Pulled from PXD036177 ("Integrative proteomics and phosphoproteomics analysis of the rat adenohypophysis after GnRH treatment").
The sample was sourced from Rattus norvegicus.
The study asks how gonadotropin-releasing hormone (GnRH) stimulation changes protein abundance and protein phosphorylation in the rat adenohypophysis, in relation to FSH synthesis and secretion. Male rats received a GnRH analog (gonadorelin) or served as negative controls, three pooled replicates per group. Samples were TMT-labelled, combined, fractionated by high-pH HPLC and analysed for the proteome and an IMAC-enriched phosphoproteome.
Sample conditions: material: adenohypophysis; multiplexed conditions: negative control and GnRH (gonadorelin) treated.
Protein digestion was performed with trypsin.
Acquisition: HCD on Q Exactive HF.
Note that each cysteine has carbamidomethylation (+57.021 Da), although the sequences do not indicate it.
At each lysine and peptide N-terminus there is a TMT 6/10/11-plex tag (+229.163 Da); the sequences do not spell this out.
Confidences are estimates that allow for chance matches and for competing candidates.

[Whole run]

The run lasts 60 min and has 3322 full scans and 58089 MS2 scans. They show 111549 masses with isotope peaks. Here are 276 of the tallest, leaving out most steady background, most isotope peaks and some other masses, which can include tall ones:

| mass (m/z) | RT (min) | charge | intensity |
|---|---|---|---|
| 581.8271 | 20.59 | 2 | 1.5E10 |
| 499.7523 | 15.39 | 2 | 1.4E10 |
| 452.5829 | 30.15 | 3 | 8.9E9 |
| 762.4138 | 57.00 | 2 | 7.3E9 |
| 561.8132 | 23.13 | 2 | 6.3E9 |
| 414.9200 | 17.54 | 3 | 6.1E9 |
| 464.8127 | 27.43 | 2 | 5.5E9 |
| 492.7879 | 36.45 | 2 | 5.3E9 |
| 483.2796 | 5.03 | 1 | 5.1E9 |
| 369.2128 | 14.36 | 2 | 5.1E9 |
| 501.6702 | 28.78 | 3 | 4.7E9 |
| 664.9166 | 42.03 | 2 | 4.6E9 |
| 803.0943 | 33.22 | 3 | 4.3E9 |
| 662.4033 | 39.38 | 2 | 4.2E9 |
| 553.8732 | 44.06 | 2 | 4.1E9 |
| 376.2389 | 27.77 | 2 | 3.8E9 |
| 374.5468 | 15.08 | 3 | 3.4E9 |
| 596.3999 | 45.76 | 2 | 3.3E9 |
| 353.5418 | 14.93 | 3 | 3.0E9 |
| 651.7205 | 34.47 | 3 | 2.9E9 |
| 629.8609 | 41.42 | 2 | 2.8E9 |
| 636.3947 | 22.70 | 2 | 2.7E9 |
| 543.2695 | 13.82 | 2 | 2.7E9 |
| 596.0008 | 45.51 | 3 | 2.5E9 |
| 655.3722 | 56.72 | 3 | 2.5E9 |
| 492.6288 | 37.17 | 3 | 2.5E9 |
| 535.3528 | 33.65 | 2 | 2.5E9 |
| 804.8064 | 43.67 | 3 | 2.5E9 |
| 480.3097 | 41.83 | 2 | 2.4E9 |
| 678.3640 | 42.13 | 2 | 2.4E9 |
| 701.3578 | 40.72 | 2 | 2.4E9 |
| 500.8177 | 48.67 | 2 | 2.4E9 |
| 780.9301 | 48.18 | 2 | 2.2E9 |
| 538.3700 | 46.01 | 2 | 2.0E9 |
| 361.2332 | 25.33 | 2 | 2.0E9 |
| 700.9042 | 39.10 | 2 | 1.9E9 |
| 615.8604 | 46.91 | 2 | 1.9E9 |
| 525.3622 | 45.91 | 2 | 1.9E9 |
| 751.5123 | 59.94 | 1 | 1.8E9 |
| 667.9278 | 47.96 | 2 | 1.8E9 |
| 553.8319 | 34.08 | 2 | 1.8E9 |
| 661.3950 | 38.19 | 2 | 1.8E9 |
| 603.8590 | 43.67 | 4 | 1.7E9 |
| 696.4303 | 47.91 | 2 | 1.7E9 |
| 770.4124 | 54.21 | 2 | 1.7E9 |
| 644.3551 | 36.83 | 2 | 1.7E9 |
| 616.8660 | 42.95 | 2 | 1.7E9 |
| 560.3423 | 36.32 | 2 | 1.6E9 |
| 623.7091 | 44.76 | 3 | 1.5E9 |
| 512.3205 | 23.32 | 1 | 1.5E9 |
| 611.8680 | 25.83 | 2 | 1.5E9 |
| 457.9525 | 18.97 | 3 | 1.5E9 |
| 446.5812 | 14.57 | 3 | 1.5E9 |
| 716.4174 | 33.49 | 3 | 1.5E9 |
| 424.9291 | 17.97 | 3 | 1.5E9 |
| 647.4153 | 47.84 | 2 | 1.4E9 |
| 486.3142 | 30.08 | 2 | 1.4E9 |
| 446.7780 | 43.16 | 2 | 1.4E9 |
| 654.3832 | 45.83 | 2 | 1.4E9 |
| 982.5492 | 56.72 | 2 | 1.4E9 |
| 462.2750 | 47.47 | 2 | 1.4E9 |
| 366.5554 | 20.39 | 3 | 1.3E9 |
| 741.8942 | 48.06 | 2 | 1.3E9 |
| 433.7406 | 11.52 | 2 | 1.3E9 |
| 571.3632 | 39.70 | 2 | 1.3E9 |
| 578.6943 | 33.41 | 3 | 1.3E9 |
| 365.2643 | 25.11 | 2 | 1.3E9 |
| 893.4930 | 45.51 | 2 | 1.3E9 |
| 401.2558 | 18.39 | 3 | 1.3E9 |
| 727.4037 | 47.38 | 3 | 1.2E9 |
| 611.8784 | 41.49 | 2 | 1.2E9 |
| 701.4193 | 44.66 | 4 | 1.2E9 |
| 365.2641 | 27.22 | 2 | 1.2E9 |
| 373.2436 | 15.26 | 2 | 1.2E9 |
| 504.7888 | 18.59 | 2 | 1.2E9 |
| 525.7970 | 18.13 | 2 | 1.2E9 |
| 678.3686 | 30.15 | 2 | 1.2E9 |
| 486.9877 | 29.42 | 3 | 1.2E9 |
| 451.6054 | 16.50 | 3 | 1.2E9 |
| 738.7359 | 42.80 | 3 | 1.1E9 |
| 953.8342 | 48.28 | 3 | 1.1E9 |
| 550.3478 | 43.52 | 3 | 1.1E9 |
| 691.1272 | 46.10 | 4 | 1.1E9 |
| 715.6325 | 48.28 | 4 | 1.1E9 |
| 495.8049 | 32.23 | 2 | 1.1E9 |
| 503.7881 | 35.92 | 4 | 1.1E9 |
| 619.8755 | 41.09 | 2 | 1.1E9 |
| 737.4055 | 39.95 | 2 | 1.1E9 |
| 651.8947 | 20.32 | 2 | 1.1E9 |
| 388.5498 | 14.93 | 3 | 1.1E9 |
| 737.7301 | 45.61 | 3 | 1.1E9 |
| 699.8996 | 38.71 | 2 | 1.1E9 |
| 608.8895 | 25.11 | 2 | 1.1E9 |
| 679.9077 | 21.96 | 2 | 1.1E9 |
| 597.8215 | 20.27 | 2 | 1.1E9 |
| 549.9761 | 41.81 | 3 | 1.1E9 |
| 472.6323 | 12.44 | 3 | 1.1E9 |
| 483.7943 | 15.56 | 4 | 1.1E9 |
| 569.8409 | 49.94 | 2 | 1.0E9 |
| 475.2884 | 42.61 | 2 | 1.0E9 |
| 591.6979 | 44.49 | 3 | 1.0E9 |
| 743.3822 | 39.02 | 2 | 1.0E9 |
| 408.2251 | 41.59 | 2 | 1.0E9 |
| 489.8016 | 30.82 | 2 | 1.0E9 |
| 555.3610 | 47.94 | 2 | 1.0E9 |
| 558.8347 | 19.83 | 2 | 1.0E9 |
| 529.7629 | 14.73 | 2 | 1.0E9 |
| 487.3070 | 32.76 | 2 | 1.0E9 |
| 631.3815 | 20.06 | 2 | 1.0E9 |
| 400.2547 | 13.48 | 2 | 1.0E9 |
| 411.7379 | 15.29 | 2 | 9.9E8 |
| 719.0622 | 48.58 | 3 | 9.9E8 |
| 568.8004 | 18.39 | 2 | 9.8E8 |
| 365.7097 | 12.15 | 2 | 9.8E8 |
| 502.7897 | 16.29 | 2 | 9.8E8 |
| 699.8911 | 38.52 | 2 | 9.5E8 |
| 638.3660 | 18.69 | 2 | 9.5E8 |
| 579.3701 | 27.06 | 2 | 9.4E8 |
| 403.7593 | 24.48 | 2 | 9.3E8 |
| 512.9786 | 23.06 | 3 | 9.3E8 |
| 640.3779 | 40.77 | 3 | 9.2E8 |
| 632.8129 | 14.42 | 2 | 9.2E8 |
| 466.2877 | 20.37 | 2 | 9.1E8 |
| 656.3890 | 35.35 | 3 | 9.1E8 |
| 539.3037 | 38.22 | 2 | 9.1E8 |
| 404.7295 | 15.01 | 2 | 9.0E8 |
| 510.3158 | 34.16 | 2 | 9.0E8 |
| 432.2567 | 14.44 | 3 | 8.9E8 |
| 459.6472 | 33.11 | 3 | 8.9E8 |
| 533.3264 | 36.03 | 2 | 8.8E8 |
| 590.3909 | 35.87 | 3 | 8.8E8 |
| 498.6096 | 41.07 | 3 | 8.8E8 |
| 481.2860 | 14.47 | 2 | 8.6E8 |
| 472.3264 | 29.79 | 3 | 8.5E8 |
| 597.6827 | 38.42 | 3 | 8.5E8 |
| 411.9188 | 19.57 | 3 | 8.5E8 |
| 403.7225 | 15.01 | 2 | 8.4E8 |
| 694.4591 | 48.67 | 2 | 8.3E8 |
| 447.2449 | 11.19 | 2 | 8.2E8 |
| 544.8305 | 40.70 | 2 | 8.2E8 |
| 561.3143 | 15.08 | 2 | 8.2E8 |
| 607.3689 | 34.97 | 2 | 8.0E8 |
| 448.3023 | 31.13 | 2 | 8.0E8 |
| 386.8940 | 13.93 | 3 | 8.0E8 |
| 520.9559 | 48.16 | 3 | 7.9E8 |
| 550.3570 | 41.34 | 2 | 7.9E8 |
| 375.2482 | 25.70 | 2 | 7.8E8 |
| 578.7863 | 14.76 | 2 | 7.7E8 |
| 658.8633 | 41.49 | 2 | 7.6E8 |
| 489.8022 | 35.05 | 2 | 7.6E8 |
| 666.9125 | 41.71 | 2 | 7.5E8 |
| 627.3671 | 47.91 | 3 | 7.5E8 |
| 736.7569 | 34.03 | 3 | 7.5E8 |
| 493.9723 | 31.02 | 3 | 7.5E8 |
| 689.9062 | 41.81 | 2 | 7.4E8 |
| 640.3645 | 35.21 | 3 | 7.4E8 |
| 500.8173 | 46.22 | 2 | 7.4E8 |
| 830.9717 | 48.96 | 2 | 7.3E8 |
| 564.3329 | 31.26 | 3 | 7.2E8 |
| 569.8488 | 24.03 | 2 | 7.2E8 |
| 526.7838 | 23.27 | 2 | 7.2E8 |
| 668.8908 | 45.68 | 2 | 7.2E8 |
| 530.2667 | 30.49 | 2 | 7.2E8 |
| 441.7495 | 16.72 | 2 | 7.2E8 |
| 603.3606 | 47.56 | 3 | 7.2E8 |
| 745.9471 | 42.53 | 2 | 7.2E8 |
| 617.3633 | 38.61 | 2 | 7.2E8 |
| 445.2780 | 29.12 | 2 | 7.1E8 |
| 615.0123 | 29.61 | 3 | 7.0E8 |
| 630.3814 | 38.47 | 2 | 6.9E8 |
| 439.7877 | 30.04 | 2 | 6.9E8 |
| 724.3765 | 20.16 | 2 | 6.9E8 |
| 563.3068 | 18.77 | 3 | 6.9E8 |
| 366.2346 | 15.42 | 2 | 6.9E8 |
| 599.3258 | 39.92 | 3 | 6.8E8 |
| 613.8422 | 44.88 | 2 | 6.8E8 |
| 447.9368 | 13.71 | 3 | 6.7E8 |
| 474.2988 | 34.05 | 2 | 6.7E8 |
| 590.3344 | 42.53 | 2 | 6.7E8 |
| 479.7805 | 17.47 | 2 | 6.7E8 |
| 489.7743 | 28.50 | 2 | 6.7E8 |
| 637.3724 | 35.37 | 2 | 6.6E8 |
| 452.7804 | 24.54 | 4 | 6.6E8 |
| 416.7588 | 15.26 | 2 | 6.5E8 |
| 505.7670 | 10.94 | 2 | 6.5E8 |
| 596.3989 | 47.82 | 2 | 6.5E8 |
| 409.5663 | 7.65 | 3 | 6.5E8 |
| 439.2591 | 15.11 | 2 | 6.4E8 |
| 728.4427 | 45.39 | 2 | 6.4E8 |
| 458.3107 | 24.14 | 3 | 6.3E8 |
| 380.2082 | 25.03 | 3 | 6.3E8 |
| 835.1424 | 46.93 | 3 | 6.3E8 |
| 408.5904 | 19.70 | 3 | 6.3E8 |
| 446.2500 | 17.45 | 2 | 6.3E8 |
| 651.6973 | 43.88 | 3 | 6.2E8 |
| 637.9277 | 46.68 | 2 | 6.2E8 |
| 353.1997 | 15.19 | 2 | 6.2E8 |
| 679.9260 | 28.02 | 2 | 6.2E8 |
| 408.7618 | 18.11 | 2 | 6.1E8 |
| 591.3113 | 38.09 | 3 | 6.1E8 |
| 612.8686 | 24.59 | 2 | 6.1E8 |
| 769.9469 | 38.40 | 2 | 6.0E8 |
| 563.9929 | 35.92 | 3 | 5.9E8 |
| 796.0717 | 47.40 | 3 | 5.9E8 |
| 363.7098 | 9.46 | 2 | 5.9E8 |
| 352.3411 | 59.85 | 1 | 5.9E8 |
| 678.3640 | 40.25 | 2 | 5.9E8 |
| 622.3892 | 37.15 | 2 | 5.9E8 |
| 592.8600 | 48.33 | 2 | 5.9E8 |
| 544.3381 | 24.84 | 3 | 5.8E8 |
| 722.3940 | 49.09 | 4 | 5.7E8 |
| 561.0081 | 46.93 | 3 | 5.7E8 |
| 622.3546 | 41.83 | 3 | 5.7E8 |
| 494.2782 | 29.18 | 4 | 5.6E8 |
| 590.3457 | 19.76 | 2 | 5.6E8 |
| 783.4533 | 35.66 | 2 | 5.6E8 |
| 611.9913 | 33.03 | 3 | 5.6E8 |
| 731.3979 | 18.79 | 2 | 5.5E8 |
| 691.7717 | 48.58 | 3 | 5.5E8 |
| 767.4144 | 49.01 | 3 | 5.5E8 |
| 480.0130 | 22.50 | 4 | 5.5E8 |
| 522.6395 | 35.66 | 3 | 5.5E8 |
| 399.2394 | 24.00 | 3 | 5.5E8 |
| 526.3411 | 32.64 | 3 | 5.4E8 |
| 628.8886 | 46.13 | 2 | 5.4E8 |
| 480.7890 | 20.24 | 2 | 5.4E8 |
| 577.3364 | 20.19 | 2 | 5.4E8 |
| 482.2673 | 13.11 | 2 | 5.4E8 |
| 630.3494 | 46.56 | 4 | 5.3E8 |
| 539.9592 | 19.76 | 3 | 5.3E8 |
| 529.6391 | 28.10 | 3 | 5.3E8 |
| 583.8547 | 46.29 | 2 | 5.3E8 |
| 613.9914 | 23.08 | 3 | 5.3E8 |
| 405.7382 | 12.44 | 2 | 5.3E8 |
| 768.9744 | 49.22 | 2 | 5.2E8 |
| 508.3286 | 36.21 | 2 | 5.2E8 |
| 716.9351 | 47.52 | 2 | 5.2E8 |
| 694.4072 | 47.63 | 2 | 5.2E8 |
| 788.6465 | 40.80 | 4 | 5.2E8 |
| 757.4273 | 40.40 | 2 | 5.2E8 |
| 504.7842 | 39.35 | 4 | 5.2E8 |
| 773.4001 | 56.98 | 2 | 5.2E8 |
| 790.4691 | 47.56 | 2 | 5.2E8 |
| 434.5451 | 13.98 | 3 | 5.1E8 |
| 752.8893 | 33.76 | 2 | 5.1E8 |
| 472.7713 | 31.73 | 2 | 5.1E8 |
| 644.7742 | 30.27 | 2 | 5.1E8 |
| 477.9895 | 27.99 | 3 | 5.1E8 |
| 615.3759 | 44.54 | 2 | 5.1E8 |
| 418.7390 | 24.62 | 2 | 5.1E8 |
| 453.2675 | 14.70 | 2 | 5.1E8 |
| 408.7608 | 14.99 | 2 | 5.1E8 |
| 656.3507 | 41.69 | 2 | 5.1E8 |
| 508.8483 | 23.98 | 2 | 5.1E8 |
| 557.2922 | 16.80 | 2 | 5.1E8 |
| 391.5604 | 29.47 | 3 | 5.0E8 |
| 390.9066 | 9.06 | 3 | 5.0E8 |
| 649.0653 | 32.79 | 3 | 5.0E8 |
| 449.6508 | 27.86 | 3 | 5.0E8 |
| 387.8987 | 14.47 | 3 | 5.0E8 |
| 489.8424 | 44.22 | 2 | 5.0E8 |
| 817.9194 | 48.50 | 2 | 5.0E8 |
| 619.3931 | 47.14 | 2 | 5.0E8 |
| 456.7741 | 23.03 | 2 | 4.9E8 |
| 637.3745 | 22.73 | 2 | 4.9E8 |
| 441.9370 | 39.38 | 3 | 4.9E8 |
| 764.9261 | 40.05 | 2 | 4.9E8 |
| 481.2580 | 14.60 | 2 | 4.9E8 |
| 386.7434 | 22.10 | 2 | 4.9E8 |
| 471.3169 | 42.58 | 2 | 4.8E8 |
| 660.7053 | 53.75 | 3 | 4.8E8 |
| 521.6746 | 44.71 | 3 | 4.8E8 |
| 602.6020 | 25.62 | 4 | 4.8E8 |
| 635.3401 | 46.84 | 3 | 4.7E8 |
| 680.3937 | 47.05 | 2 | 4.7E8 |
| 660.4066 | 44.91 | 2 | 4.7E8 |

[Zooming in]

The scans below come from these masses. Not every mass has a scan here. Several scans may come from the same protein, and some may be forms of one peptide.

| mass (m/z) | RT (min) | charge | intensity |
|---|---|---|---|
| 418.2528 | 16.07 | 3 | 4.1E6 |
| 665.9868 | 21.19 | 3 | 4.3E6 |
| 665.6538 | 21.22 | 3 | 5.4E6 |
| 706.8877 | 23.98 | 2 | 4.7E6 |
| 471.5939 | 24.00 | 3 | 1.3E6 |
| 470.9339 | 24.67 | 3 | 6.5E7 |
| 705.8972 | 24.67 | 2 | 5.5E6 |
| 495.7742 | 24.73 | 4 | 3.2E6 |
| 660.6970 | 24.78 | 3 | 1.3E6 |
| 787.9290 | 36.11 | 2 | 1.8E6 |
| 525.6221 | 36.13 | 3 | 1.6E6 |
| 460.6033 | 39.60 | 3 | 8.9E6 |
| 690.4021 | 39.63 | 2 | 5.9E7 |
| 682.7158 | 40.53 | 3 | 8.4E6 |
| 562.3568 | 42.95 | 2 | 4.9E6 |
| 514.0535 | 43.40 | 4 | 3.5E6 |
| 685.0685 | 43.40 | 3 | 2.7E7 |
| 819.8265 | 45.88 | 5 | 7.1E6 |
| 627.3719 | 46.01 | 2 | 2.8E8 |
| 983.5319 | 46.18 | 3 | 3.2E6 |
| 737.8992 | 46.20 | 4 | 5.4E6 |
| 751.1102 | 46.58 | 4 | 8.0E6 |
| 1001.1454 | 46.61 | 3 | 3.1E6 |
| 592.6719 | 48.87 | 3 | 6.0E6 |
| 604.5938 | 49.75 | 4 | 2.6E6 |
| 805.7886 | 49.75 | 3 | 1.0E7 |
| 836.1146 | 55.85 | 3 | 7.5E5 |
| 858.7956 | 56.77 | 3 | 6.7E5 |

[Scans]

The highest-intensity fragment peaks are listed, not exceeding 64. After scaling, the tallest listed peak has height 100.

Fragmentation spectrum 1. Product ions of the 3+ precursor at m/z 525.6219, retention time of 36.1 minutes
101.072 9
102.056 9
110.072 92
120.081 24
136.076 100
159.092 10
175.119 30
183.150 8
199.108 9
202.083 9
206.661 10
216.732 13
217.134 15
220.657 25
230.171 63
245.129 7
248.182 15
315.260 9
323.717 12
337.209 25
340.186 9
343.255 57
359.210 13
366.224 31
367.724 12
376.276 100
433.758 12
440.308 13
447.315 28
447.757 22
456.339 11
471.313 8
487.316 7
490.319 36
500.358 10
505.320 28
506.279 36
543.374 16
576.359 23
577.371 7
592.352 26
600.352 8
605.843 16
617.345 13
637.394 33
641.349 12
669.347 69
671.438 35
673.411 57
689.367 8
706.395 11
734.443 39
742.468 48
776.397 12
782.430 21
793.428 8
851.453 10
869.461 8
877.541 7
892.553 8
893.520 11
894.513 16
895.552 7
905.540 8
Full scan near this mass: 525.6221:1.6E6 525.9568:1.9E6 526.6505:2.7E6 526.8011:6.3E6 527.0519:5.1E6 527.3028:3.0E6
Proposed sequence: EFYLSNSEK, 0.99
Source protein: Palmitoyltransferase (Zdhhc20, E9PT74)
Peak labels: immonium E at 102.056; immonium F at 120.081; immonium Y at 136.076; intact tag at 230.171; b(1) at 359.210; y(1) at 376.276; y(2) at 505.320; b(2) at 506.279; y(3) at 592.352; a(3) at 641.349; b(3) at 669.347; y(4)-NH3 at 689.367; y(4) at 706.395; y(5)-NH3 at 776.397; b(4) at 782.430; y(5) at 793.428; b(5)-H2O at 851.453; b(5) at 869.461

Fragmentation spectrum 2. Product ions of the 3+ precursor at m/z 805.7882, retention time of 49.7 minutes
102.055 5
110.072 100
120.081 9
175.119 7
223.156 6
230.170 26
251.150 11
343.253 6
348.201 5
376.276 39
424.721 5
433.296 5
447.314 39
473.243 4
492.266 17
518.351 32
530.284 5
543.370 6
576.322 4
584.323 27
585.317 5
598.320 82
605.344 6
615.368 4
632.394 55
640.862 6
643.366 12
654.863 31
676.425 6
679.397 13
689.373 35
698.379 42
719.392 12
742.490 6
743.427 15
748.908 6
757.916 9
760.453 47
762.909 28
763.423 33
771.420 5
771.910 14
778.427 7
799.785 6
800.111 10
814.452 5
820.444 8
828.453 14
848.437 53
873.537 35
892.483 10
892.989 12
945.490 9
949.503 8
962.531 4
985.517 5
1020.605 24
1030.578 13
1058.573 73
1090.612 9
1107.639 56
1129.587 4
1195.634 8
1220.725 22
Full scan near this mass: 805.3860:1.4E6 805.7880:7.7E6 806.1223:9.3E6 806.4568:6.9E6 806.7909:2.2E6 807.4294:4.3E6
Proposed sequence: FDLNEPLHLSFLQNAAK, 0.99
Source protein: Ubiquitin-like modifier-activating enzyme 6 (Uba6, A6JCR8)
Peak labels: immonium E at 102.055; immonium H at 110.072; immonium F at 120.081; internal-LH-CO at 223.156; intact tag at 230.170; internal-LH at 251.150; internal-PLH at 348.201; y(1) at 376.276; y(2) at 447.314; b(2) at 492.266; y(3) at 518.351; b(8)++ at 598.320; y(4)-NH3 at 615.368; y(4) at 632.394; b(9)++ at 654.863; y(10)++ at 679.397; b(10)-H2O++ at 689.373; b(10)++ at 698.379; b(4) at 719.392; y(5)-NH3 at 743.427; y(5) at 760.453; b(11)-H2O++ at 762.909; b(11)++ at 771.910; prec-H2O+++ at 799.785; prec-NH3+++ at 800.111; a(5) at 820.444; b(12)++ at 828.453; b(5) at 848.437; y(6) at 873.537; b(13)++ at 892.483; b(13)++ isotope at 892.989; b(6) at 945.490; b(14)++ at 949.503; y(7) at 1020.605; a(7) at 1030.578; b(7) at 1058.573; y(8)-NH3 at 1090.612; y(8) at 1107.639; b(8) at 1195.634; y(9) at 1220.725

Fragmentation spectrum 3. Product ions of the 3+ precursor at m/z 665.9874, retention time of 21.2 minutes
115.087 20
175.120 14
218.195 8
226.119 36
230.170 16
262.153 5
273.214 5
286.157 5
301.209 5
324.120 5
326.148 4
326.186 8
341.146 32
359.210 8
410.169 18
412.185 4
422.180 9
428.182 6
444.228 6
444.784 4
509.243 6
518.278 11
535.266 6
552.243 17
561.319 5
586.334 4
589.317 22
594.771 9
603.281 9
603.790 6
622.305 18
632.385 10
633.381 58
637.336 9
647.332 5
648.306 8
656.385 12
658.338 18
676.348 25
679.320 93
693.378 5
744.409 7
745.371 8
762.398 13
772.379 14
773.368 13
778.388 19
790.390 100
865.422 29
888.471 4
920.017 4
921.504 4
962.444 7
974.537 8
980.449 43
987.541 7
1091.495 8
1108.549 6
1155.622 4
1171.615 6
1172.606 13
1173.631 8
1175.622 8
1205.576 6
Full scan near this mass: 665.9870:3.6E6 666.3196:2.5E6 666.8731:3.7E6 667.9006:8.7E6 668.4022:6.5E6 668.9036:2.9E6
Proposed sequence: NSSASNPQDSVGSLCSR isolated at M+1, 0.99
Source protein: Paxillin (Pxn, Q66H76)
Peak labels: y(1) at 175.120; internal-PQ at 226.119; intact tag at 230.170; y(2) at 262.153; internal-PQD at 341.146; y(3) at 422.180; b(3) at 518.278; y(4) at 535.266; a(4) at 561.319; b(4) at 589.317; y(11)-NH3++ at 594.771; y(11)++ at 603.281; y(5) at 622.305; b(5)-H2O at 658.338; b(5) at 676.348; y(6) at 679.320; a(6) at 762.398; b(6)-H2O at 772.379; b(6)-NH3 at 773.368; y(7) at 778.388; b(6) at 790.390; y(8) at 865.422; y(9)-H2O at 962.444; y(9) at 980.449

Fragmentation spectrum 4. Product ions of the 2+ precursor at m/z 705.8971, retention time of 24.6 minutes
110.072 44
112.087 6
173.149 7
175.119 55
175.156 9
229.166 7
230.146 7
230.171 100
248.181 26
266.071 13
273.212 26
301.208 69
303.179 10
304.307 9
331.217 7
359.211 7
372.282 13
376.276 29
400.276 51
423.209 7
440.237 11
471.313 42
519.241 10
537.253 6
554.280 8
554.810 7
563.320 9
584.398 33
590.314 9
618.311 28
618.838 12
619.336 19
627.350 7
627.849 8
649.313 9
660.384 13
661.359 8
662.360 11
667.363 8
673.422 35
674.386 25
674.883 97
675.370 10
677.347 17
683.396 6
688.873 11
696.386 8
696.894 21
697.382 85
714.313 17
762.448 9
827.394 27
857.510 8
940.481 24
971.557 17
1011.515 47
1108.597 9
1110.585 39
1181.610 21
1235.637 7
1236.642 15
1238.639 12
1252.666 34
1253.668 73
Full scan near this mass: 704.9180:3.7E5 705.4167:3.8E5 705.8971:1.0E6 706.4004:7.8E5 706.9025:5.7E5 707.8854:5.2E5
Proposed sequence: AVAILCNHQR, 0.99
Source protein: DNA topoisomerase 1 (Top1, Q9WUL0)
Peak labels: immonium H at 110.072; immonium R-NH3 at 112.087; y(1) at 175.119; intact tag at 230.171; a(1) at 273.212; b(1) at 301.208; y(2) at 303.179; a(2) at 372.282; b(2) at 400.276; y(3)-NH3 at 423.209; y(3) at 440.237; b(3) at 471.313; y(4)-NH3 at 537.253; y(4) at 554.280; b(8)++ at 554.810; b(4) at 584.398; b(9)++ at 618.838; prec-H2O++ at 696.894; prec-NH3++ at 697.382; y(5) at 714.313; y(6) at 827.394; b(6) at 857.510; y(7) at 940.481; b(7) at 971.557; y(8) at 1011.515; y(9) at 1110.585

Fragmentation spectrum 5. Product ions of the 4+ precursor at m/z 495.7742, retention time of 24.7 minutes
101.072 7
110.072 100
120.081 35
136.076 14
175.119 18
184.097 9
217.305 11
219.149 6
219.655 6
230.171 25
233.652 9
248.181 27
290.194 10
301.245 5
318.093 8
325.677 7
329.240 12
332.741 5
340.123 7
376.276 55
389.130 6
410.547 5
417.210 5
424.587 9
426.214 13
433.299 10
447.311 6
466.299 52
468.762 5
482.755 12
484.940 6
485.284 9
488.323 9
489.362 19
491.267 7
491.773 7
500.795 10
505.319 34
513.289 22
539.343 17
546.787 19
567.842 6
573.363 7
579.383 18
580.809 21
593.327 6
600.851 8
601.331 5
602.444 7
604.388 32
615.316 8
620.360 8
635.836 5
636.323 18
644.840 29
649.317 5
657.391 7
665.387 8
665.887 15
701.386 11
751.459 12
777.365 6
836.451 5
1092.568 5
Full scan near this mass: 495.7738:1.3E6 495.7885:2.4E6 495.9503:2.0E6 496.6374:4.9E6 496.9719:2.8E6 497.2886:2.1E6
Proposed sequence: GPEHSNIQHFVEK, 0.99
Source protein: MLLT3, super elongation complex subunit (Mllt3, A0A8I5ZRB6)
Peak labels: immonium Q at 101.072; immonium H at 110.072; immonium F at 120.081; intact tag at 230.171; b(4)++ at 325.677; y(1) at 376.276; b(9)+++ at 410.547; b(6)-H2O++ at 417.210; b(6)++ at 426.214; b(7)++ at 482.755; prec-H2O++++ at 491.267; y(2) at 505.319; b(3) at 513.289; b(8)++ at 546.787; y(3) at 604.388; b(9)++ at 615.316; y(4) at 751.459; b(8) at 1092.568

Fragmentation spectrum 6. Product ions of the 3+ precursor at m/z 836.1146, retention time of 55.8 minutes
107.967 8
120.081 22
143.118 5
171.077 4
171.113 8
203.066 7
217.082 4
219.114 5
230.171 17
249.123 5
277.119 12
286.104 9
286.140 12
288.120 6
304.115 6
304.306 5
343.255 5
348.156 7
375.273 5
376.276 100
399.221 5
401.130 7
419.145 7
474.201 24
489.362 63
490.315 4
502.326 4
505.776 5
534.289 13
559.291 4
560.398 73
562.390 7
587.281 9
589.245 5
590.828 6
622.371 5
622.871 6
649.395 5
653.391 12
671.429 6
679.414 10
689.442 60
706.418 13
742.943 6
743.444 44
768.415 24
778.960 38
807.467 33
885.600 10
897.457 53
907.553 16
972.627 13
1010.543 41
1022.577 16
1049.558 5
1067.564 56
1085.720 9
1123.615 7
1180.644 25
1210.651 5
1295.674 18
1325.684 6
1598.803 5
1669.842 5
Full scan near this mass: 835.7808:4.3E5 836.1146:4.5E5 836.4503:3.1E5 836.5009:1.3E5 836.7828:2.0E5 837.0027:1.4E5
Proposed sequence: FLYDELGLDSTDAFEALK isolated at M+1, 0.99
Source protein: Prolyl endopeptidase-like (Prepl, Q5HZA6)
Peak labels: immonium F at 120.081; internal-LG-CO at 143.118; internal-LG at 171.113; internal-DS at 203.066; internal-TD at 217.082; internal-AF at 219.114; intact tag at 230.171; internal-FE-CO at 249.123; internal-FE at 277.119; internal-DST-H2O at 286.104; internal-GLD at 286.140; internal-TDA at 288.120; internal-DST at 304.115; internal-AFE at 348.156; y(1) at 376.276; internal-DSTD at 419.145; y(2) at 489.362; y(3) at 560.398; b(3) at 653.391; y(4)-H2O at 671.429; y(4) at 689.442; b(4) at 768.415; b(5) at 897.457; y(6) at 907.553; b(6) at 1010.543; y(7) at 1022.577; b(7)-H2O at 1049.558; b(7) at 1067.564; y(8) at 1123.615; b(8) at 1180.644; y(9) at 1210.651; b(9) at 1295.674; y(10) at 1325.684

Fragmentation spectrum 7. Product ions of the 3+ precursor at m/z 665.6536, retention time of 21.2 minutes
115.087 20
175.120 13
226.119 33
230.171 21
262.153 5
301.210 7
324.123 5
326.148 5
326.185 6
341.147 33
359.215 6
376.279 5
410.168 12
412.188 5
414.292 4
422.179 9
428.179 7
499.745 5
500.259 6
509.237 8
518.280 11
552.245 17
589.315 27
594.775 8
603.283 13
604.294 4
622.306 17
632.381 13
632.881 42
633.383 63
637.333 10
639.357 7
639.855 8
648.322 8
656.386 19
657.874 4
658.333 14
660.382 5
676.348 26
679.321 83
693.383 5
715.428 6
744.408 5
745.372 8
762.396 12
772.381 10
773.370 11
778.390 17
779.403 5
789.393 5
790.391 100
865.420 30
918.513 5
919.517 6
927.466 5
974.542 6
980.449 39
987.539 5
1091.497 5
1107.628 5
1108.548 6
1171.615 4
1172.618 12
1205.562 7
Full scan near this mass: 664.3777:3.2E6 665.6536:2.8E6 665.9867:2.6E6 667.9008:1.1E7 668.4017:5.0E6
Proposed sequence: NSSASNPQDSVGSLCSR, 0.99
Source protein: Paxillin (Pxn, Q66H76)
Peak labels: y(1) at 175.120; internal-PQ at 226.119; intact tag at 230.171; y(2) at 262.153; internal-PQD at 341.147; y(3) at 422.179; internal-PQDS at 428.179; b(3) at 518.280; b(4) at 589.315; y(11)-NH3++ at 594.775; y(11)++ at 603.283; y(5)-H2O at 604.294; y(5) at 622.306; b(5)-H2O at 658.333; b(5) at 676.348; y(6) at 679.321; a(6) at 762.396; b(6)-H2O at 772.381; b(6)-NH3 at 773.370; y(7) at 778.390; b(6) at 790.391; y(8) at 865.420; y(9) at 980.449; y(11) at 1205.562

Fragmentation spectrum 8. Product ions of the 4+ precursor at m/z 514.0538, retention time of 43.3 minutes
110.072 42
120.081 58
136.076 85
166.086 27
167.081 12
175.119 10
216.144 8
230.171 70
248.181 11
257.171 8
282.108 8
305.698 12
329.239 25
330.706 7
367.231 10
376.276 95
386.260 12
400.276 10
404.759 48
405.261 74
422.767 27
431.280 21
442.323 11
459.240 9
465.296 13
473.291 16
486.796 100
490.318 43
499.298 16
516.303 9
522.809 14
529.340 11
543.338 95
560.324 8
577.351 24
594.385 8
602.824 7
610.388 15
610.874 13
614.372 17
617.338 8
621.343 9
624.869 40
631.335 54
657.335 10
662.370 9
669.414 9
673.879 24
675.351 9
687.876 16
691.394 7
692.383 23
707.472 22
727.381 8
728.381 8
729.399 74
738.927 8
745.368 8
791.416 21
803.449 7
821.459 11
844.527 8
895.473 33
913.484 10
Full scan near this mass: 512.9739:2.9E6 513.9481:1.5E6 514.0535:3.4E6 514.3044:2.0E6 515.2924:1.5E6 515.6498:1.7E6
Proposed sequence: VPPAIHQLYLDSNK, 0.99
Source protein: Prolargin (Prelp, Q9EQP5)
Peak labels: immonium H at 110.072; immonium Y at 136.076; intact tag at 230.171; b(1) at 329.239; y(1) at 376.276; b(6)++ at 422.767; y(2)-NH3 at 473.291; b(7)++ at 486.796; y(2) at 490.318; b(8)++ at 543.338; y(3)-NH3 at 560.324; y(3) at 577.351; b(4) at 594.385; b(9)++ at 624.869; y(4)-NH3 at 675.351; y(4) at 692.383; b(5) at 707.472; b(11)++ at 738.927; b(6) at 844.527

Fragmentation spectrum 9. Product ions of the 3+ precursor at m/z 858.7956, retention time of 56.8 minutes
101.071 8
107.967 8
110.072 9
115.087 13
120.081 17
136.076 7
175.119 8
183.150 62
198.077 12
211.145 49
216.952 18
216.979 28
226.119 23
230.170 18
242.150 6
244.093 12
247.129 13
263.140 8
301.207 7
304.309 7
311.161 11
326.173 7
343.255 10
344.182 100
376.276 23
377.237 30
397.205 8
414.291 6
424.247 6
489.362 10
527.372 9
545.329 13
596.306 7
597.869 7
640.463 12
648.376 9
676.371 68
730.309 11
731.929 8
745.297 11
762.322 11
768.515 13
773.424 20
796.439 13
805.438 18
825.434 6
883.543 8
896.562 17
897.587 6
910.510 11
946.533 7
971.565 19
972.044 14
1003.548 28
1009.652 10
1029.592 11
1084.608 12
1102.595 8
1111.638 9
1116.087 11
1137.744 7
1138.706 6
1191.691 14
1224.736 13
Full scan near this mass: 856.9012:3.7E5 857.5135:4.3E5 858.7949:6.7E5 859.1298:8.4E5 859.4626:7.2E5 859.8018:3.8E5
Proposed sequence: ALQLLDEVLHTM(+15.99)PIADPQPLD, 0.98
Source protein: Mothers against decapentaplegic homolog 4 (Smad4, O70437)
Peak labels: immonium Q at 101.071; immonium H at 110.072; intact tag at 230.170; y(2) at 247.129; b(1) at 301.207; y(3)-H2O at 326.173; y(3) at 344.182; internal-PIAD at 397.205; b(2) at 414.291; b(11)++ at 731.929; b(5) at 768.515; b(12)-H2O++ at 796.439; b(12)++ at 805.438; b(6) at 883.543; b(14)++ at 910.510; b(16)++ at 1003.548; b(8) at 1111.638; b(18)++ at 1116.087; b(9) at 1224.736

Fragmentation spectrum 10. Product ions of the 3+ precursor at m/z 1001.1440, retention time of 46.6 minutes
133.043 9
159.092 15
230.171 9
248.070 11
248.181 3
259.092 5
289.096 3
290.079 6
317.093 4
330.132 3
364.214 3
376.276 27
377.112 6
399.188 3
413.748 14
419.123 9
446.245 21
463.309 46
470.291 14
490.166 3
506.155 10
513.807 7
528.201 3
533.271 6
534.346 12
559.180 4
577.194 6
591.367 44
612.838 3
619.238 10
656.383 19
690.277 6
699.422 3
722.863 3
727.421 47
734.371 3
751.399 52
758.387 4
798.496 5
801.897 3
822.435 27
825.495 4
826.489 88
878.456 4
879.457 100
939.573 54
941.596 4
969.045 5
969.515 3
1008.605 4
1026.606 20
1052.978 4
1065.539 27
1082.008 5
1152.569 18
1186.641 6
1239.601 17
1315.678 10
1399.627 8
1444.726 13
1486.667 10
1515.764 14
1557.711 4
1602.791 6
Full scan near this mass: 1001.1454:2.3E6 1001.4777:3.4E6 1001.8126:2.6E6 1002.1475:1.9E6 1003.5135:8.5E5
Proposed sequence: SEPLAVLSCEEASCSSWGACGASK, 0.99
Source protein: Ubiquitin-like modifier-activating enzyme 6 (Uba6, A6JCR8)
Peak labels: immonium C(cam) at 133.043; immonium W at 159.092; intact tag at 230.171; internal-SC at 248.070; internal-EE at 259.092; internal-GAC at 289.096; internal-CE at 290.079; internal-EEA at 330.132; y(1) at 376.276; internal-SCE at 377.112; internal-CEE at 419.123; b(2) at 446.245; y(2) at 463.309; internal-SCEE at 506.155; y(8)++ at 533.271; y(3) at 534.346; y(4) at 591.367; b(4) at 656.383; a(5) at 699.422; b(5) at 727.421; y(5)-NH3 at 734.371; y(5) at 751.399; a(6) at 798.496; y(6) at 822.435; b(6) at 826.489; y(7) at 879.457; b(7) at 939.573; b(8) at 1026.606; y(8) at 1065.539; y(9) at 1152.569; b(9) at 1186.641; y(10) at 1239.601; b(10) at 1315.678; y(11) at 1399.627; b(11) at 1444.726; y(12) at 1486.667; b(12) at 1515.764; y(13) at 1557.711; b(13) at 1602.791

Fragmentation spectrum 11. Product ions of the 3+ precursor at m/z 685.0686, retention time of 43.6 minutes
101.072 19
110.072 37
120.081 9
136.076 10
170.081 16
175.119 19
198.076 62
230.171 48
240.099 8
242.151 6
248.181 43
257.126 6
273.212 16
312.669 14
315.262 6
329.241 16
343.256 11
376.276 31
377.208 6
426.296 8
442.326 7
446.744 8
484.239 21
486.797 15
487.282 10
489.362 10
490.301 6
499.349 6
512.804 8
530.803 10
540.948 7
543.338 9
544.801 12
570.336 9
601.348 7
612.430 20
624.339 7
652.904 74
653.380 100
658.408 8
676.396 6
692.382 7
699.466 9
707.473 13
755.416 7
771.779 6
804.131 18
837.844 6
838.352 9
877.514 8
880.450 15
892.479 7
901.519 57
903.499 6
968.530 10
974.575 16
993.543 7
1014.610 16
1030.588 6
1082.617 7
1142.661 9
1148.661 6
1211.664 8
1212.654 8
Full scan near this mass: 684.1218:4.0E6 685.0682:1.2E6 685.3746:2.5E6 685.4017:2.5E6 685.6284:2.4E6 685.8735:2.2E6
The same neutral mass as scan 8, at another charge and at about the same time. The peaks in common include scan 8's b(1), b(5), b(7)++, b(8)++, y(1) and y(4).
Proposed sequence: VPPAIHQLYLDSNK, 0.99
Source protein: Prolargin (Prelp, Q9EQP5)
Peak labels: immonium Q at 101.072; immonium H at 110.072; immonium Y at 136.076; intact tag at 230.171; b(1) at 329.241; y(1) at 376.276; b(2) at 426.296; b(7)++ at 486.797; b(8)++ at 543.338; y(4) at 692.382; b(5) at 707.473; y(6) at 968.530

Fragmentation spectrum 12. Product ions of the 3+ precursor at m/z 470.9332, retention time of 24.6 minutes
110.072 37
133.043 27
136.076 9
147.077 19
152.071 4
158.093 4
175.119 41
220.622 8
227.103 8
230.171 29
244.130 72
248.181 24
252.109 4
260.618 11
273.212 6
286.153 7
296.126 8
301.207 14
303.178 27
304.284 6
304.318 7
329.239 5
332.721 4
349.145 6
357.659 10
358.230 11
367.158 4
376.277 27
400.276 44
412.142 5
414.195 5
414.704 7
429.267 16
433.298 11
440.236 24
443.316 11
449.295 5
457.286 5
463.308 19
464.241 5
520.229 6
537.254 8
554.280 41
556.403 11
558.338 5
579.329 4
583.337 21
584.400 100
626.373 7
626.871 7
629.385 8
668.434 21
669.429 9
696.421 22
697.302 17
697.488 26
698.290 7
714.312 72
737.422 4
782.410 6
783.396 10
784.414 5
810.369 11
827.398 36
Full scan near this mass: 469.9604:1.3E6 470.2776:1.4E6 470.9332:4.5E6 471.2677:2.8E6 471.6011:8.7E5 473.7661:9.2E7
The same neutral mass as scan 4, at another charge and at about the same time. The peaks in common include that scan's b(2), b(4), y(1), y(2), y(3), y(4), y(5) and y(6).
Proposed sequence: AVAILCNHQR, 0.99
Source protein: DNA topoisomerase 1 (Top1, Q9WUL0)
Peak labels: immonium H at 110.072; immonium C(cam) at 133.043; y(1)-NH3 at 158.093; y(1) at 175.119; y(3)++ at 220.622; intact tag at 230.171; internal-NH at 252.109; a(1) at 273.212; y(2)-NH3 at 286.153; b(1) at 301.207; y(2) at 303.178; y(5)-NH3++ at 349.145; y(5)++ at 357.659; b(2) at 400.276; internal-CNH at 412.142; y(3) at 440.236; a(3) at 443.316; y(4)-NH3 at 537.254; y(4) at 554.280; a(4) at 556.403; b(4) at 584.400; b(5) at 697.488; y(5) at 714.312; y(6)-NH3 at 810.369; y(6) at 827.398

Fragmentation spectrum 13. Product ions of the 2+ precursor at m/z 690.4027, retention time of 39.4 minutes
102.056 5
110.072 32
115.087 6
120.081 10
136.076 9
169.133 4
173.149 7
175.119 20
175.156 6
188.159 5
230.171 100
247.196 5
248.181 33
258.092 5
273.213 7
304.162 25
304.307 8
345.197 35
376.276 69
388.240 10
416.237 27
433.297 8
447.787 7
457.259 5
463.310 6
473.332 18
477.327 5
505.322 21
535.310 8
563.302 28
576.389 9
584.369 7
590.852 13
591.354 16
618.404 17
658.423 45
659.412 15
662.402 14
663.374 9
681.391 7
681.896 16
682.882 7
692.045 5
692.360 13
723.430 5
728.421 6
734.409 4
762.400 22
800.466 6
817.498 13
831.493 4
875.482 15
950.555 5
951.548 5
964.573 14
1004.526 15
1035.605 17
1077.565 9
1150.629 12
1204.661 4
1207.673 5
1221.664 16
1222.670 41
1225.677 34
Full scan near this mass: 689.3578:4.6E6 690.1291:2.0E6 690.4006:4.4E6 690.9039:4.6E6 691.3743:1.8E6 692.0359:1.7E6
Proposed sequence: DAFQALEK, 0.99
Source protein: Twinfilin-1 (Twf1, Q5RJR2)
Peak labels: immonium E at 102.056; immonium F at 120.081; intact tag at 230.171; b(1) at 345.197; y(1) at 376.276; a(2) at 388.240; b(2) at 416.237; y(2) at 505.322; a(3) at 535.310; b(3) at 563.302; y(3) at 618.404; prec-H2O++ at 681.391; a(5) at 734.409; b(5) at 762.400; y(5)-NH3 at 800.466; y(5) at 817.498; b(6) at 875.482; y(6) at 964.573; b(7) at 1004.526; y(7) at 1035.605

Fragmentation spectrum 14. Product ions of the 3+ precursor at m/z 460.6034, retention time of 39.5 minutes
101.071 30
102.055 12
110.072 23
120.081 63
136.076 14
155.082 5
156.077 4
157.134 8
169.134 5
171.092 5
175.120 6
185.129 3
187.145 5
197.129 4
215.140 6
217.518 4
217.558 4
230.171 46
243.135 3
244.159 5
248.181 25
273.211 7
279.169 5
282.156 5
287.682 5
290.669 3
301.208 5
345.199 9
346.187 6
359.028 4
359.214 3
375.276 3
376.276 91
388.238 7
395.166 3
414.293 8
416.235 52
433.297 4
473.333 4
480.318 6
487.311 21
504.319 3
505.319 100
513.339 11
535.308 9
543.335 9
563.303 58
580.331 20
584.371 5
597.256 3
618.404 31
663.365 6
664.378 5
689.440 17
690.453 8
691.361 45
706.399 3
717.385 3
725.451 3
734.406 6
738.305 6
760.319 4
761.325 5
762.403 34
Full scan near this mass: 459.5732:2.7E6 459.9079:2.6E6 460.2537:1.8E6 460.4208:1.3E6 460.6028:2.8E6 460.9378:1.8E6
The same neutral mass as scan 13, in a different charge state and at about the same time. Recurring here: that scan's b(1), b(2), b(3), b(5), y(1), y(2) and y(3).
Proposed sequence: DAFQALEK, 0.99
Source protein: Twinfilin-1 (Twf1, Q5RJR2)
Peak labels: immonium Q at 101.071; immonium E at 102.055; immonium F at 120.081; internal-AL-CO at 157.134; internal-AL at 185.129; internal-LE-CO at 215.140; intact tag at 230.171; internal-LE at 243.135; y(2)-H2O++ at 244.159; b(1) at 345.199; y(1) at 376.276; a(2) at 388.238; b(2) at 416.235; y(2)-H2O at 487.311; y(2) at 505.319; a(3) at 535.308; b(3) at 563.303; y(3) at 618.404; a(4) at 663.365; y(4) at 689.440; b(4) at 691.361; a(5) at 734.406; b(5) at 762.403

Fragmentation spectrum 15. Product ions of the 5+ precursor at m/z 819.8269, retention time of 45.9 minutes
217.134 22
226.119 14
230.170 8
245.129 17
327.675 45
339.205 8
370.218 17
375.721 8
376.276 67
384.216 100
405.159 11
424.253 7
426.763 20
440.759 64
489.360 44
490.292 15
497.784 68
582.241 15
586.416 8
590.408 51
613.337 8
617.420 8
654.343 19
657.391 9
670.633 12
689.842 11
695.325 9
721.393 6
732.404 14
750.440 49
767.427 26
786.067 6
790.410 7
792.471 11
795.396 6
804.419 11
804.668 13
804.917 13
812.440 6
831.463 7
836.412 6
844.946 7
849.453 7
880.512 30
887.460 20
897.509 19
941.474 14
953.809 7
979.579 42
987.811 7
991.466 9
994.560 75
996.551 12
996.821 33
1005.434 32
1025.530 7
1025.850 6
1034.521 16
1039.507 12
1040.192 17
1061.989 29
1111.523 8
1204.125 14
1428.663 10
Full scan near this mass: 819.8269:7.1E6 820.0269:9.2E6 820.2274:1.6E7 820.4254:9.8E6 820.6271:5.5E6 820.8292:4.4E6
Proposed sequence: GHTEIIVPQLTESYNSHRDPPEEEIPFCTLK, 0.90
Source protein: Ubiquitin-like modifier-activating enzyme 6 (Uba6, A6JCR8)
Peak labels: internal-PF-CO at 217.134; internal-PQ at 226.119; intact tag at 230.170; internal-PF at 245.129; b(4)++ at 327.675; internal-PQL at 339.205; y(4)++ at 375.721; y(1) at 376.276; b(5)++ at 384.216; internal-PFC at 405.159; b(2) at 424.253; b(6)++ at 440.759; y(2) at 489.360; b(7)++ at 490.292; y(6)++ at 497.784; internal-PPEEE at 582.241; y(3) at 590.408; b(4) at 654.343; internal-PPEEEI at 695.325; y(4) at 750.440; b(5) at 767.427; y(12)++ at 844.946; b(6) at 880.512; y(5) at 897.509; b(23)+++ at 953.809; b(7) at 979.579; y(6) at 994.560; b(24)+++ at 996.821; b(25)+++ at 1034.521; y(24)+++ at 1039.507; b(19)++ at 1204.125

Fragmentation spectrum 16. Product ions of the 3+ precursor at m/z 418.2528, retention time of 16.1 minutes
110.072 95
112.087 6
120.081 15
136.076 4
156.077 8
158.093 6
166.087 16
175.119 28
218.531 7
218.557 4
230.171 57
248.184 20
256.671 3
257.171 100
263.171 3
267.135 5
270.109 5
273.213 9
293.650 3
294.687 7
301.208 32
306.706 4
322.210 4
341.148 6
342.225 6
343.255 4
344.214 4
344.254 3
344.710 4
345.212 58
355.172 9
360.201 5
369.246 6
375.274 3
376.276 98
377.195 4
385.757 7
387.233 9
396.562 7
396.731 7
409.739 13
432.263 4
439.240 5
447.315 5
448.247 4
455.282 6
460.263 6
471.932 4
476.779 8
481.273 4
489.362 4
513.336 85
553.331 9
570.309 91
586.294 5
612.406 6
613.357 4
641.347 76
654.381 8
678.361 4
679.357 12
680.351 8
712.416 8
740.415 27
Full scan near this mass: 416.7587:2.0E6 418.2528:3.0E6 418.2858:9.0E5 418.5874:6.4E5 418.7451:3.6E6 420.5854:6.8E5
Proposed sequence: APGDAVHK, 0.99
Source protein: Mothers against decapentaplegic homolog 4 (Smad4, O70437)
Peak labels: immonium H at 110.072; intact tag at 230.171; y(2)++ at 257.171; internal-PGD at 270.109; a(1) at 273.213; b(1) at 301.208; y(3)++ at 306.706; internal-PGDA at 341.148; y(4)++ at 342.225; y(1) at 376.276; b(7)++ at 439.240; b(3) at 455.282; y(7)++ at 476.779; y(2) at 513.336; b(4) at 570.309; y(3) at 612.406; b(5) at 641.347; a(6) at 712.416; b(6) at 740.415

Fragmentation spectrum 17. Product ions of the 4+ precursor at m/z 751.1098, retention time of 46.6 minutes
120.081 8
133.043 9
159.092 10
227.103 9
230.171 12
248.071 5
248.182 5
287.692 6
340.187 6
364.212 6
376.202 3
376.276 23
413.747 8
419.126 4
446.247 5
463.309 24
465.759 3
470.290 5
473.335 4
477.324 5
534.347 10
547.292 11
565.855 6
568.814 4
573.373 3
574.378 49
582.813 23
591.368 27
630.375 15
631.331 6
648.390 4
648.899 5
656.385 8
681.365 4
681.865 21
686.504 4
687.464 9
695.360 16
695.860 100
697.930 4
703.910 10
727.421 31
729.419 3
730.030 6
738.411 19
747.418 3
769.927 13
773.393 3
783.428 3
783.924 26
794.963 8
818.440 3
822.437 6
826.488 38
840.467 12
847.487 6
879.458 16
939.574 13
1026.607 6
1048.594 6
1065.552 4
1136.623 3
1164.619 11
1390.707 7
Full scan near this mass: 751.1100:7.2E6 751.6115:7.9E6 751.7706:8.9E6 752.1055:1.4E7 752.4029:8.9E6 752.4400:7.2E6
The same neutral mass as scan 10, in a different charge state and at about the same time. Shared peaks include that scan's b(7), b(8), y(1), y(2), y(3), y(4), y(6) and y(7).
Proposed sequence: SEPLAVLSCEEASCSSWGACGASK, 0.99
Source protein: Ubiquitin-like modifier-activating enzyme 6 (Uba6, A6JCR8)
Peak labels: immonium C(cam) at 133.043; immonium W at 159.092; intact tag at 230.171; internal-EPL at 340.187; y(5)++ at 376.202; y(1) at 376.276; internal-CEE at 419.126; b(2) at 446.247; y(2) at 463.309; y(3) at 534.347; y(4) at 591.368; b(4) at 656.385; b(5) at 727.421; y(6) at 822.437; b(6) at 826.488; y(7) at 879.458; b(7) at 939.574; b(8) at 1026.607

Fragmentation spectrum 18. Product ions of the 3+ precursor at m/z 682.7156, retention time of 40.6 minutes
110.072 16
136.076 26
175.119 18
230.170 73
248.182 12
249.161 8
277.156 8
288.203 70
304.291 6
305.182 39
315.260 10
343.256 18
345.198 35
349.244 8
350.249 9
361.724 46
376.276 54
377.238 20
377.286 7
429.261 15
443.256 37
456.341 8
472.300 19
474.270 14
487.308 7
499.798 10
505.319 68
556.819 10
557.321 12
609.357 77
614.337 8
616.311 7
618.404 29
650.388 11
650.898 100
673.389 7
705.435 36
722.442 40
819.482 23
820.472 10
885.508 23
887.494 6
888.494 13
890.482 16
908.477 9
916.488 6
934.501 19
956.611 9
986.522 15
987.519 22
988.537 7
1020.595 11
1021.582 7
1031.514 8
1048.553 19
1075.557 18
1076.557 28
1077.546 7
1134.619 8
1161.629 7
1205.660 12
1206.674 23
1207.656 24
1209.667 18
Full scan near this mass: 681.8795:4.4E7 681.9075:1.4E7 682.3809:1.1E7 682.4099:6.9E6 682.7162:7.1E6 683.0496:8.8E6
Proposed sequence: LEHLYLNN(+0.98)NSIEK, 0.85; alternatively LEHLYLNNN(+0.98)SIEK, 0.10
The peaks do not settle the modification site.
Source protein: Prolargin (Prelp, Q9EQP5)
Peak labels for the first candidate: immonium H at 110.072; immonium Y at 136.076; intact tag at 230.170; internal-LY-CO at 249.161; internal-LY at 277.156; b(3)++ at 305.182; a(1) at 315.260; b(1) at 343.256; b(4)++ at 361.724; y(1) at 376.276; b(5)++ at 443.256; b(2) at 472.300; y(2)-H2O at 487.308; b(6)++ at 499.798; y(2) at 505.319; b(7)++ at 556.819; b(7)++ isotope at 557.321; b(3) at 609.357; b(8)++ at 614.337; y(3) at 618.404; y(4) at 705.435; b(4) at 722.442; y(5) at 819.482; b(5) at 885.508; y(6)-H2O at 916.488; y(6) at 934.501; y(7)-NH3 at 1031.514; y(7) at 1048.553; y(8) at 1161.629

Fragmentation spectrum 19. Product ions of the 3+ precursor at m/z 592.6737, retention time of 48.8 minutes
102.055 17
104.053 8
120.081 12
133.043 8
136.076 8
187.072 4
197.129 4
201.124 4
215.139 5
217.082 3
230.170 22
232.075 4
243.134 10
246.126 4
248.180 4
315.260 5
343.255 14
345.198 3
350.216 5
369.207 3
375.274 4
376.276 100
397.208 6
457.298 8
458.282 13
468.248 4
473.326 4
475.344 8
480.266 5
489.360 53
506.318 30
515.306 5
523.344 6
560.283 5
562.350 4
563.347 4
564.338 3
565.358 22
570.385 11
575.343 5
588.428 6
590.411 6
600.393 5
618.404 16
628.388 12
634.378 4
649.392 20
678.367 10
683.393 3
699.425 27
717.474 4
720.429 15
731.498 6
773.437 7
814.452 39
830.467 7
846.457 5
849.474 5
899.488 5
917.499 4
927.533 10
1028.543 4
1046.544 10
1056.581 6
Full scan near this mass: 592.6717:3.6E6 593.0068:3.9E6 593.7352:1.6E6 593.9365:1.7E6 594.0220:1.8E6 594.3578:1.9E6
Proposed sequence: LN(+0.98)GLADLEACIK, 0.98
Source protein: Prolyl endopeptidase-like (Prepl, Q5HZA6)
Peak labels: immonium E at 102.055; immonium C(cam) at 133.043; internal-AD at 187.072; internal-LE-CO at 215.139; intact tag at 230.170; internal-AC at 232.075; internal-LE at 243.134; a(1) at 315.260; b(1) at 343.255; y(1) at 376.276; b(2) at 458.282; y(2) at 489.360; b(3) at 515.306; a(4) at 600.393; b(4) at 628.388; y(3) at 649.392; b(5) at 699.425; y(4) at 720.429; b(6) at 814.452; y(5) at 849.474; b(7) at 927.533; b(8) at 1056.581

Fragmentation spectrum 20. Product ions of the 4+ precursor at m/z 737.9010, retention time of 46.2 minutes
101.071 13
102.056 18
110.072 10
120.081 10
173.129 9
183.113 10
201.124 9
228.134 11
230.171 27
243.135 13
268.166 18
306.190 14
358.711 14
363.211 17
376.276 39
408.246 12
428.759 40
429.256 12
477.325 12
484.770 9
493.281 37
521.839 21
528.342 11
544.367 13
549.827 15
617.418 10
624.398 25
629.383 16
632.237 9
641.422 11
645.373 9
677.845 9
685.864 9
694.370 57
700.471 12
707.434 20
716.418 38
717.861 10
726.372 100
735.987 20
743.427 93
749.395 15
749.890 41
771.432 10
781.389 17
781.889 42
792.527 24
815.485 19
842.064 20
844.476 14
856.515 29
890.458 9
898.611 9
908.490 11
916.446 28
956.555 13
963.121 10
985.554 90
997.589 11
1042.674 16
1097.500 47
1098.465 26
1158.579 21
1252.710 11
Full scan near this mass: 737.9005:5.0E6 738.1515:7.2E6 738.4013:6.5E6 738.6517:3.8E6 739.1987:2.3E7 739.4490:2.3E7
Proposed sequence: LNATNIELATVQPGQNFHM(+15.99)FTK, 0.99
Source protein: Proteasome subunit alpha type-5 (Psma5, P34064)
Peak labels: immonium Q at 101.071; immonium E at 102.056; immonium H at 110.072; immonium F at 120.081; intact tag at 230.171; y(1) at 376.276; y(2) at 477.325; y(3) at 624.398; b(4) at 629.383; y(9)++ at 677.845; y(10)-CH4SO++ at 694.370; y(4)-CH4SO at 707.434; y(10)-NH3++ at 717.861; y(10)++ at 726.372; b(5) at 743.427; y(4) at 771.432; y(11)-H2O++ at 781.389; y(11)-NH3++ at 781.889; b(6) at 856.515; y(13)++ at 890.458; y(5) at 908.490; b(7) at 985.554; b(10)-H2O at 1252.710

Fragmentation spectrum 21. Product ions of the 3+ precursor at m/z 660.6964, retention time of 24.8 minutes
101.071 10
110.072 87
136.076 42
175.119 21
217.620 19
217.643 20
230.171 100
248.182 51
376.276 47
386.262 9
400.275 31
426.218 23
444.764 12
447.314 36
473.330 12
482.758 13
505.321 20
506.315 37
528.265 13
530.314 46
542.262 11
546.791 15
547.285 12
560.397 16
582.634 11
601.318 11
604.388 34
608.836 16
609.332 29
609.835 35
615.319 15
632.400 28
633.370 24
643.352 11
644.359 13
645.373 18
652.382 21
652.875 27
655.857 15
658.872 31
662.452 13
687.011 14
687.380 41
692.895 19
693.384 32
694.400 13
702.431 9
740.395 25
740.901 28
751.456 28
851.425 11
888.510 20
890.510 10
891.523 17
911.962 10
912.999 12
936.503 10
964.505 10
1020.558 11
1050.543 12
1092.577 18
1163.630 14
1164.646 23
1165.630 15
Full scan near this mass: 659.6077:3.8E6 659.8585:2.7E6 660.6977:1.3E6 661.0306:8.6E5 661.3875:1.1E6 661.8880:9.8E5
Same neutral mass as scan 5, at another charge and at about the same time. Shared peaks include scan 5's b(7)++, b(8), b(8)++, b(9)++, y(1), y(2), y(3) and y(4).
Proposed sequence: GPEHSNIQHFVEK, 0.99
Source protein: MLLT3, super elongation complex subunit (Mllt3, A0A8I5ZRB6)
Peak labels: immonium Q at 101.071; immonium H at 110.072; intact tag at 230.171; y(1) at 376.276; b(6)++ at 426.218; y(5)++ at 444.764; b(7)++ at 482.758; y(2) at 505.321; b(8)++ at 546.791; y(3) at 604.388; b(9)++ at 615.319; y(4) at 751.456; b(6) at 851.425; y(5) at 888.510; b(7) at 964.505; b(8) at 1092.577

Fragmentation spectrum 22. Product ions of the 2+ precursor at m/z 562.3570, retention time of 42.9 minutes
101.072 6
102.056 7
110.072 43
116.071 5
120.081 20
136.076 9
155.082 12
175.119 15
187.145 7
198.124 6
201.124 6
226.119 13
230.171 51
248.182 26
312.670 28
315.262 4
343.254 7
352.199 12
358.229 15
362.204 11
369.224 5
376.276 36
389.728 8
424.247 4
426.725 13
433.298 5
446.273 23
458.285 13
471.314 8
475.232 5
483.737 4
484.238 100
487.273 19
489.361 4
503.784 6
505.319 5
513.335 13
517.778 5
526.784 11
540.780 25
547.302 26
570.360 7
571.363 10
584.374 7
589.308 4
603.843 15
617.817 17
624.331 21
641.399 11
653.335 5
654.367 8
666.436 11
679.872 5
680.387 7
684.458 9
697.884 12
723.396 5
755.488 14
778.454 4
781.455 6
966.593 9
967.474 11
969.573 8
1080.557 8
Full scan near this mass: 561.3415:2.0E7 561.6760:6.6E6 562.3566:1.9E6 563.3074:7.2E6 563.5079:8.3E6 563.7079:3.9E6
Proposed sequence: IN(+0.98)LIAPPR, 0.75; alternatively something unlisted, 0.25
Source protein: Eukaryotic translation initiation factor 2 subunit 1 (Eif2s1, P68101), if the peptide is right
Peak labels: y(1) at 175.119; intact tag at 230.171; a(1) at 315.262; b(1) at 343.254; y(3)-NH3 at 352.199; y(3) at 369.224; b(2) at 458.285; b(3) at 571.363; y(6) at 666.436; b(4) at 684.458; b(5) at 755.488; y(7) at 781.455

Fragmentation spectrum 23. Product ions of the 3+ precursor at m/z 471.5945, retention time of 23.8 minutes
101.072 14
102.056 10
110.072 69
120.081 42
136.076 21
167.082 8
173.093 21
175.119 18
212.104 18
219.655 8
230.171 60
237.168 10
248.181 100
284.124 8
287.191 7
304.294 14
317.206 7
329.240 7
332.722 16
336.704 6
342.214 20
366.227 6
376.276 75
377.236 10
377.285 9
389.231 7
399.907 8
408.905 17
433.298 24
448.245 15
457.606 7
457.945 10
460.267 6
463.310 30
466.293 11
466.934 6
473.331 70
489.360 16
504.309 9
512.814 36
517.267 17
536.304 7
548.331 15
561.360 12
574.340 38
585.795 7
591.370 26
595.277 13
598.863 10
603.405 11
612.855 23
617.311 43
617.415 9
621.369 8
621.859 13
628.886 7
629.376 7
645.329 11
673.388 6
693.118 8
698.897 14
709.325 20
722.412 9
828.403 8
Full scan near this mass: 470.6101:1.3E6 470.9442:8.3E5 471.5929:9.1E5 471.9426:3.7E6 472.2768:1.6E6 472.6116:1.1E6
Proposed sequence: SMM(+15.99)NLQSK, 0.98
Source protein: DNA topoisomerase 1 (Top1, Q9WUL0)
Peak labels: immonium Q at 101.072; intact tag at 230.171; b(1) at 317.206; y(1) at 376.276; b(2) at 448.245; y(2) at 463.310; y(3)-NH3 at 574.340; y(3) at 591.370; b(3) at 595.277; b(4)-CH4SO at 645.329; b(4) at 709.325

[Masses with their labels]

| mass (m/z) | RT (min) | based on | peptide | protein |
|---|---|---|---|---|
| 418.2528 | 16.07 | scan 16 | APGDAVHK | Smad4 |
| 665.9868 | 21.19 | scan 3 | NSSASNPQDSVGSLCSR isolated at M+1 | Pxn |
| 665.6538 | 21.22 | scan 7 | NSSASNPQDSVGSLCSR | Pxn |
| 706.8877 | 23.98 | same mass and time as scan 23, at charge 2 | SMM(+15.99)NLQSK | Top1 |
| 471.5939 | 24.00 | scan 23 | SMM(+15.99)NLQSK | Top1 |
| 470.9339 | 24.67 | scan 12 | AVAILCNHQR | Top1 |
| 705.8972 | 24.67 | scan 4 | AVAILCNHQR | Top1 |
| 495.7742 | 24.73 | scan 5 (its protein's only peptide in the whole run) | GPEHSNIQHFVEK | Mllt3 (rests on one peptide) |
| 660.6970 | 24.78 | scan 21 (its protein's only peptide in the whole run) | GPEHSNIQHFVEK | Mllt3 (rests on one peptide) |
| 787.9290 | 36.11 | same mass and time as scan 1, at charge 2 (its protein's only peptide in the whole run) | EFYLSNSEK | Zdhhc20 (rests on one peptide) |
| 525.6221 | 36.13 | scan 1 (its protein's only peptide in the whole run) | EFYLSNSEK | Zdhhc20 (rests on one peptide) |
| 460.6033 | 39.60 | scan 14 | DAFQALEK | Twf1 |
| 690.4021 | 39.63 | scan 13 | DAFQALEK | Twf1 |
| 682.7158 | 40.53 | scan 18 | LEHLYLNN(+0.98)NSIEK (site uncertain) | Prelp |
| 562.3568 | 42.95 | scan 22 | IN(+0.98)LIAPPR (uncertain) | Eif2s1, if the peptide is right |
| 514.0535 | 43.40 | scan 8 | VPPAIHQLYLDSNK | Prelp |
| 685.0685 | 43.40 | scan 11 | VPPAIHQLYLDSNK | Prelp |
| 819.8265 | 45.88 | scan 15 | GHTEIIVPQLTESYNSHRDPPEEEIPFCTLK | Uba6 |
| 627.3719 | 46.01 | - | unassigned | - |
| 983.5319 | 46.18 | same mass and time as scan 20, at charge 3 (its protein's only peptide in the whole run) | LNATNIELATVQPGQNFHM(+15.99)FTK | Psma5 (rests on one peptide) |
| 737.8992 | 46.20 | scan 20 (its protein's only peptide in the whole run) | LNATNIELATVQPGQNFHM(+15.99)FTK | Psma5 (rests on one peptide) |
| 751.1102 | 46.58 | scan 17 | SEPLAVLSCEEASCSSWGACGASK | Uba6 |
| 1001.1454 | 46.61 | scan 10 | SEPLAVLSCEEASCSSWGACGASK | Uba6 |
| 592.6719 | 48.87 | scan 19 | LN(+0.98)GLADLEACIK | Prepl |
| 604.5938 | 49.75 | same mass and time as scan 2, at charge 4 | FDLNEPLHLSFLQNAAK | Uba6 |
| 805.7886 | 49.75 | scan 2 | FDLNEPLHLSFLQNAAK | Uba6 |
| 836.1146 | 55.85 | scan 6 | FLYDELGLDSTDAFEALK isolated at M+1 | Prepl |
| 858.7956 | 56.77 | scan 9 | ALQLLDEVLHTM(+15.99)PIADPQPLD | Smad4 |

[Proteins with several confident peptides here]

- Scans 2, 10, 15 and 17: 3 peptides of Ubiquitin-like modifier-activating enzyme 6 (Uba6, A6JCR8). These scans cover residues 4-27, 598-628 and 747-763 of its 1053 residues.
- Scans 4, 12 and 23: 2 peptides of DNA topoisomerase 1 (Top1, Q9WUL0). These scans cover residues 627-636 and 645-652 of its 767 residues.
- Scans 6 and 19: 2 peptides of Prolyl endopeptidase-like (Prepl, Q5HZA6). These scans cover residues 528-539 and 704-721 of its 726 residues.
- Scans 8, 11 and 18: 2 peptides of Prolargin (Prelp, Q9EQP5). These scans cover residues 235-248 and 308-320 of its 377 residues.
- Scans 9 and 16: 2 peptides of Mothers against decapentaplegic homolog 4 (Smad4, O70437). These scans cover residues 421-428 and 532-552 of its 552 residues.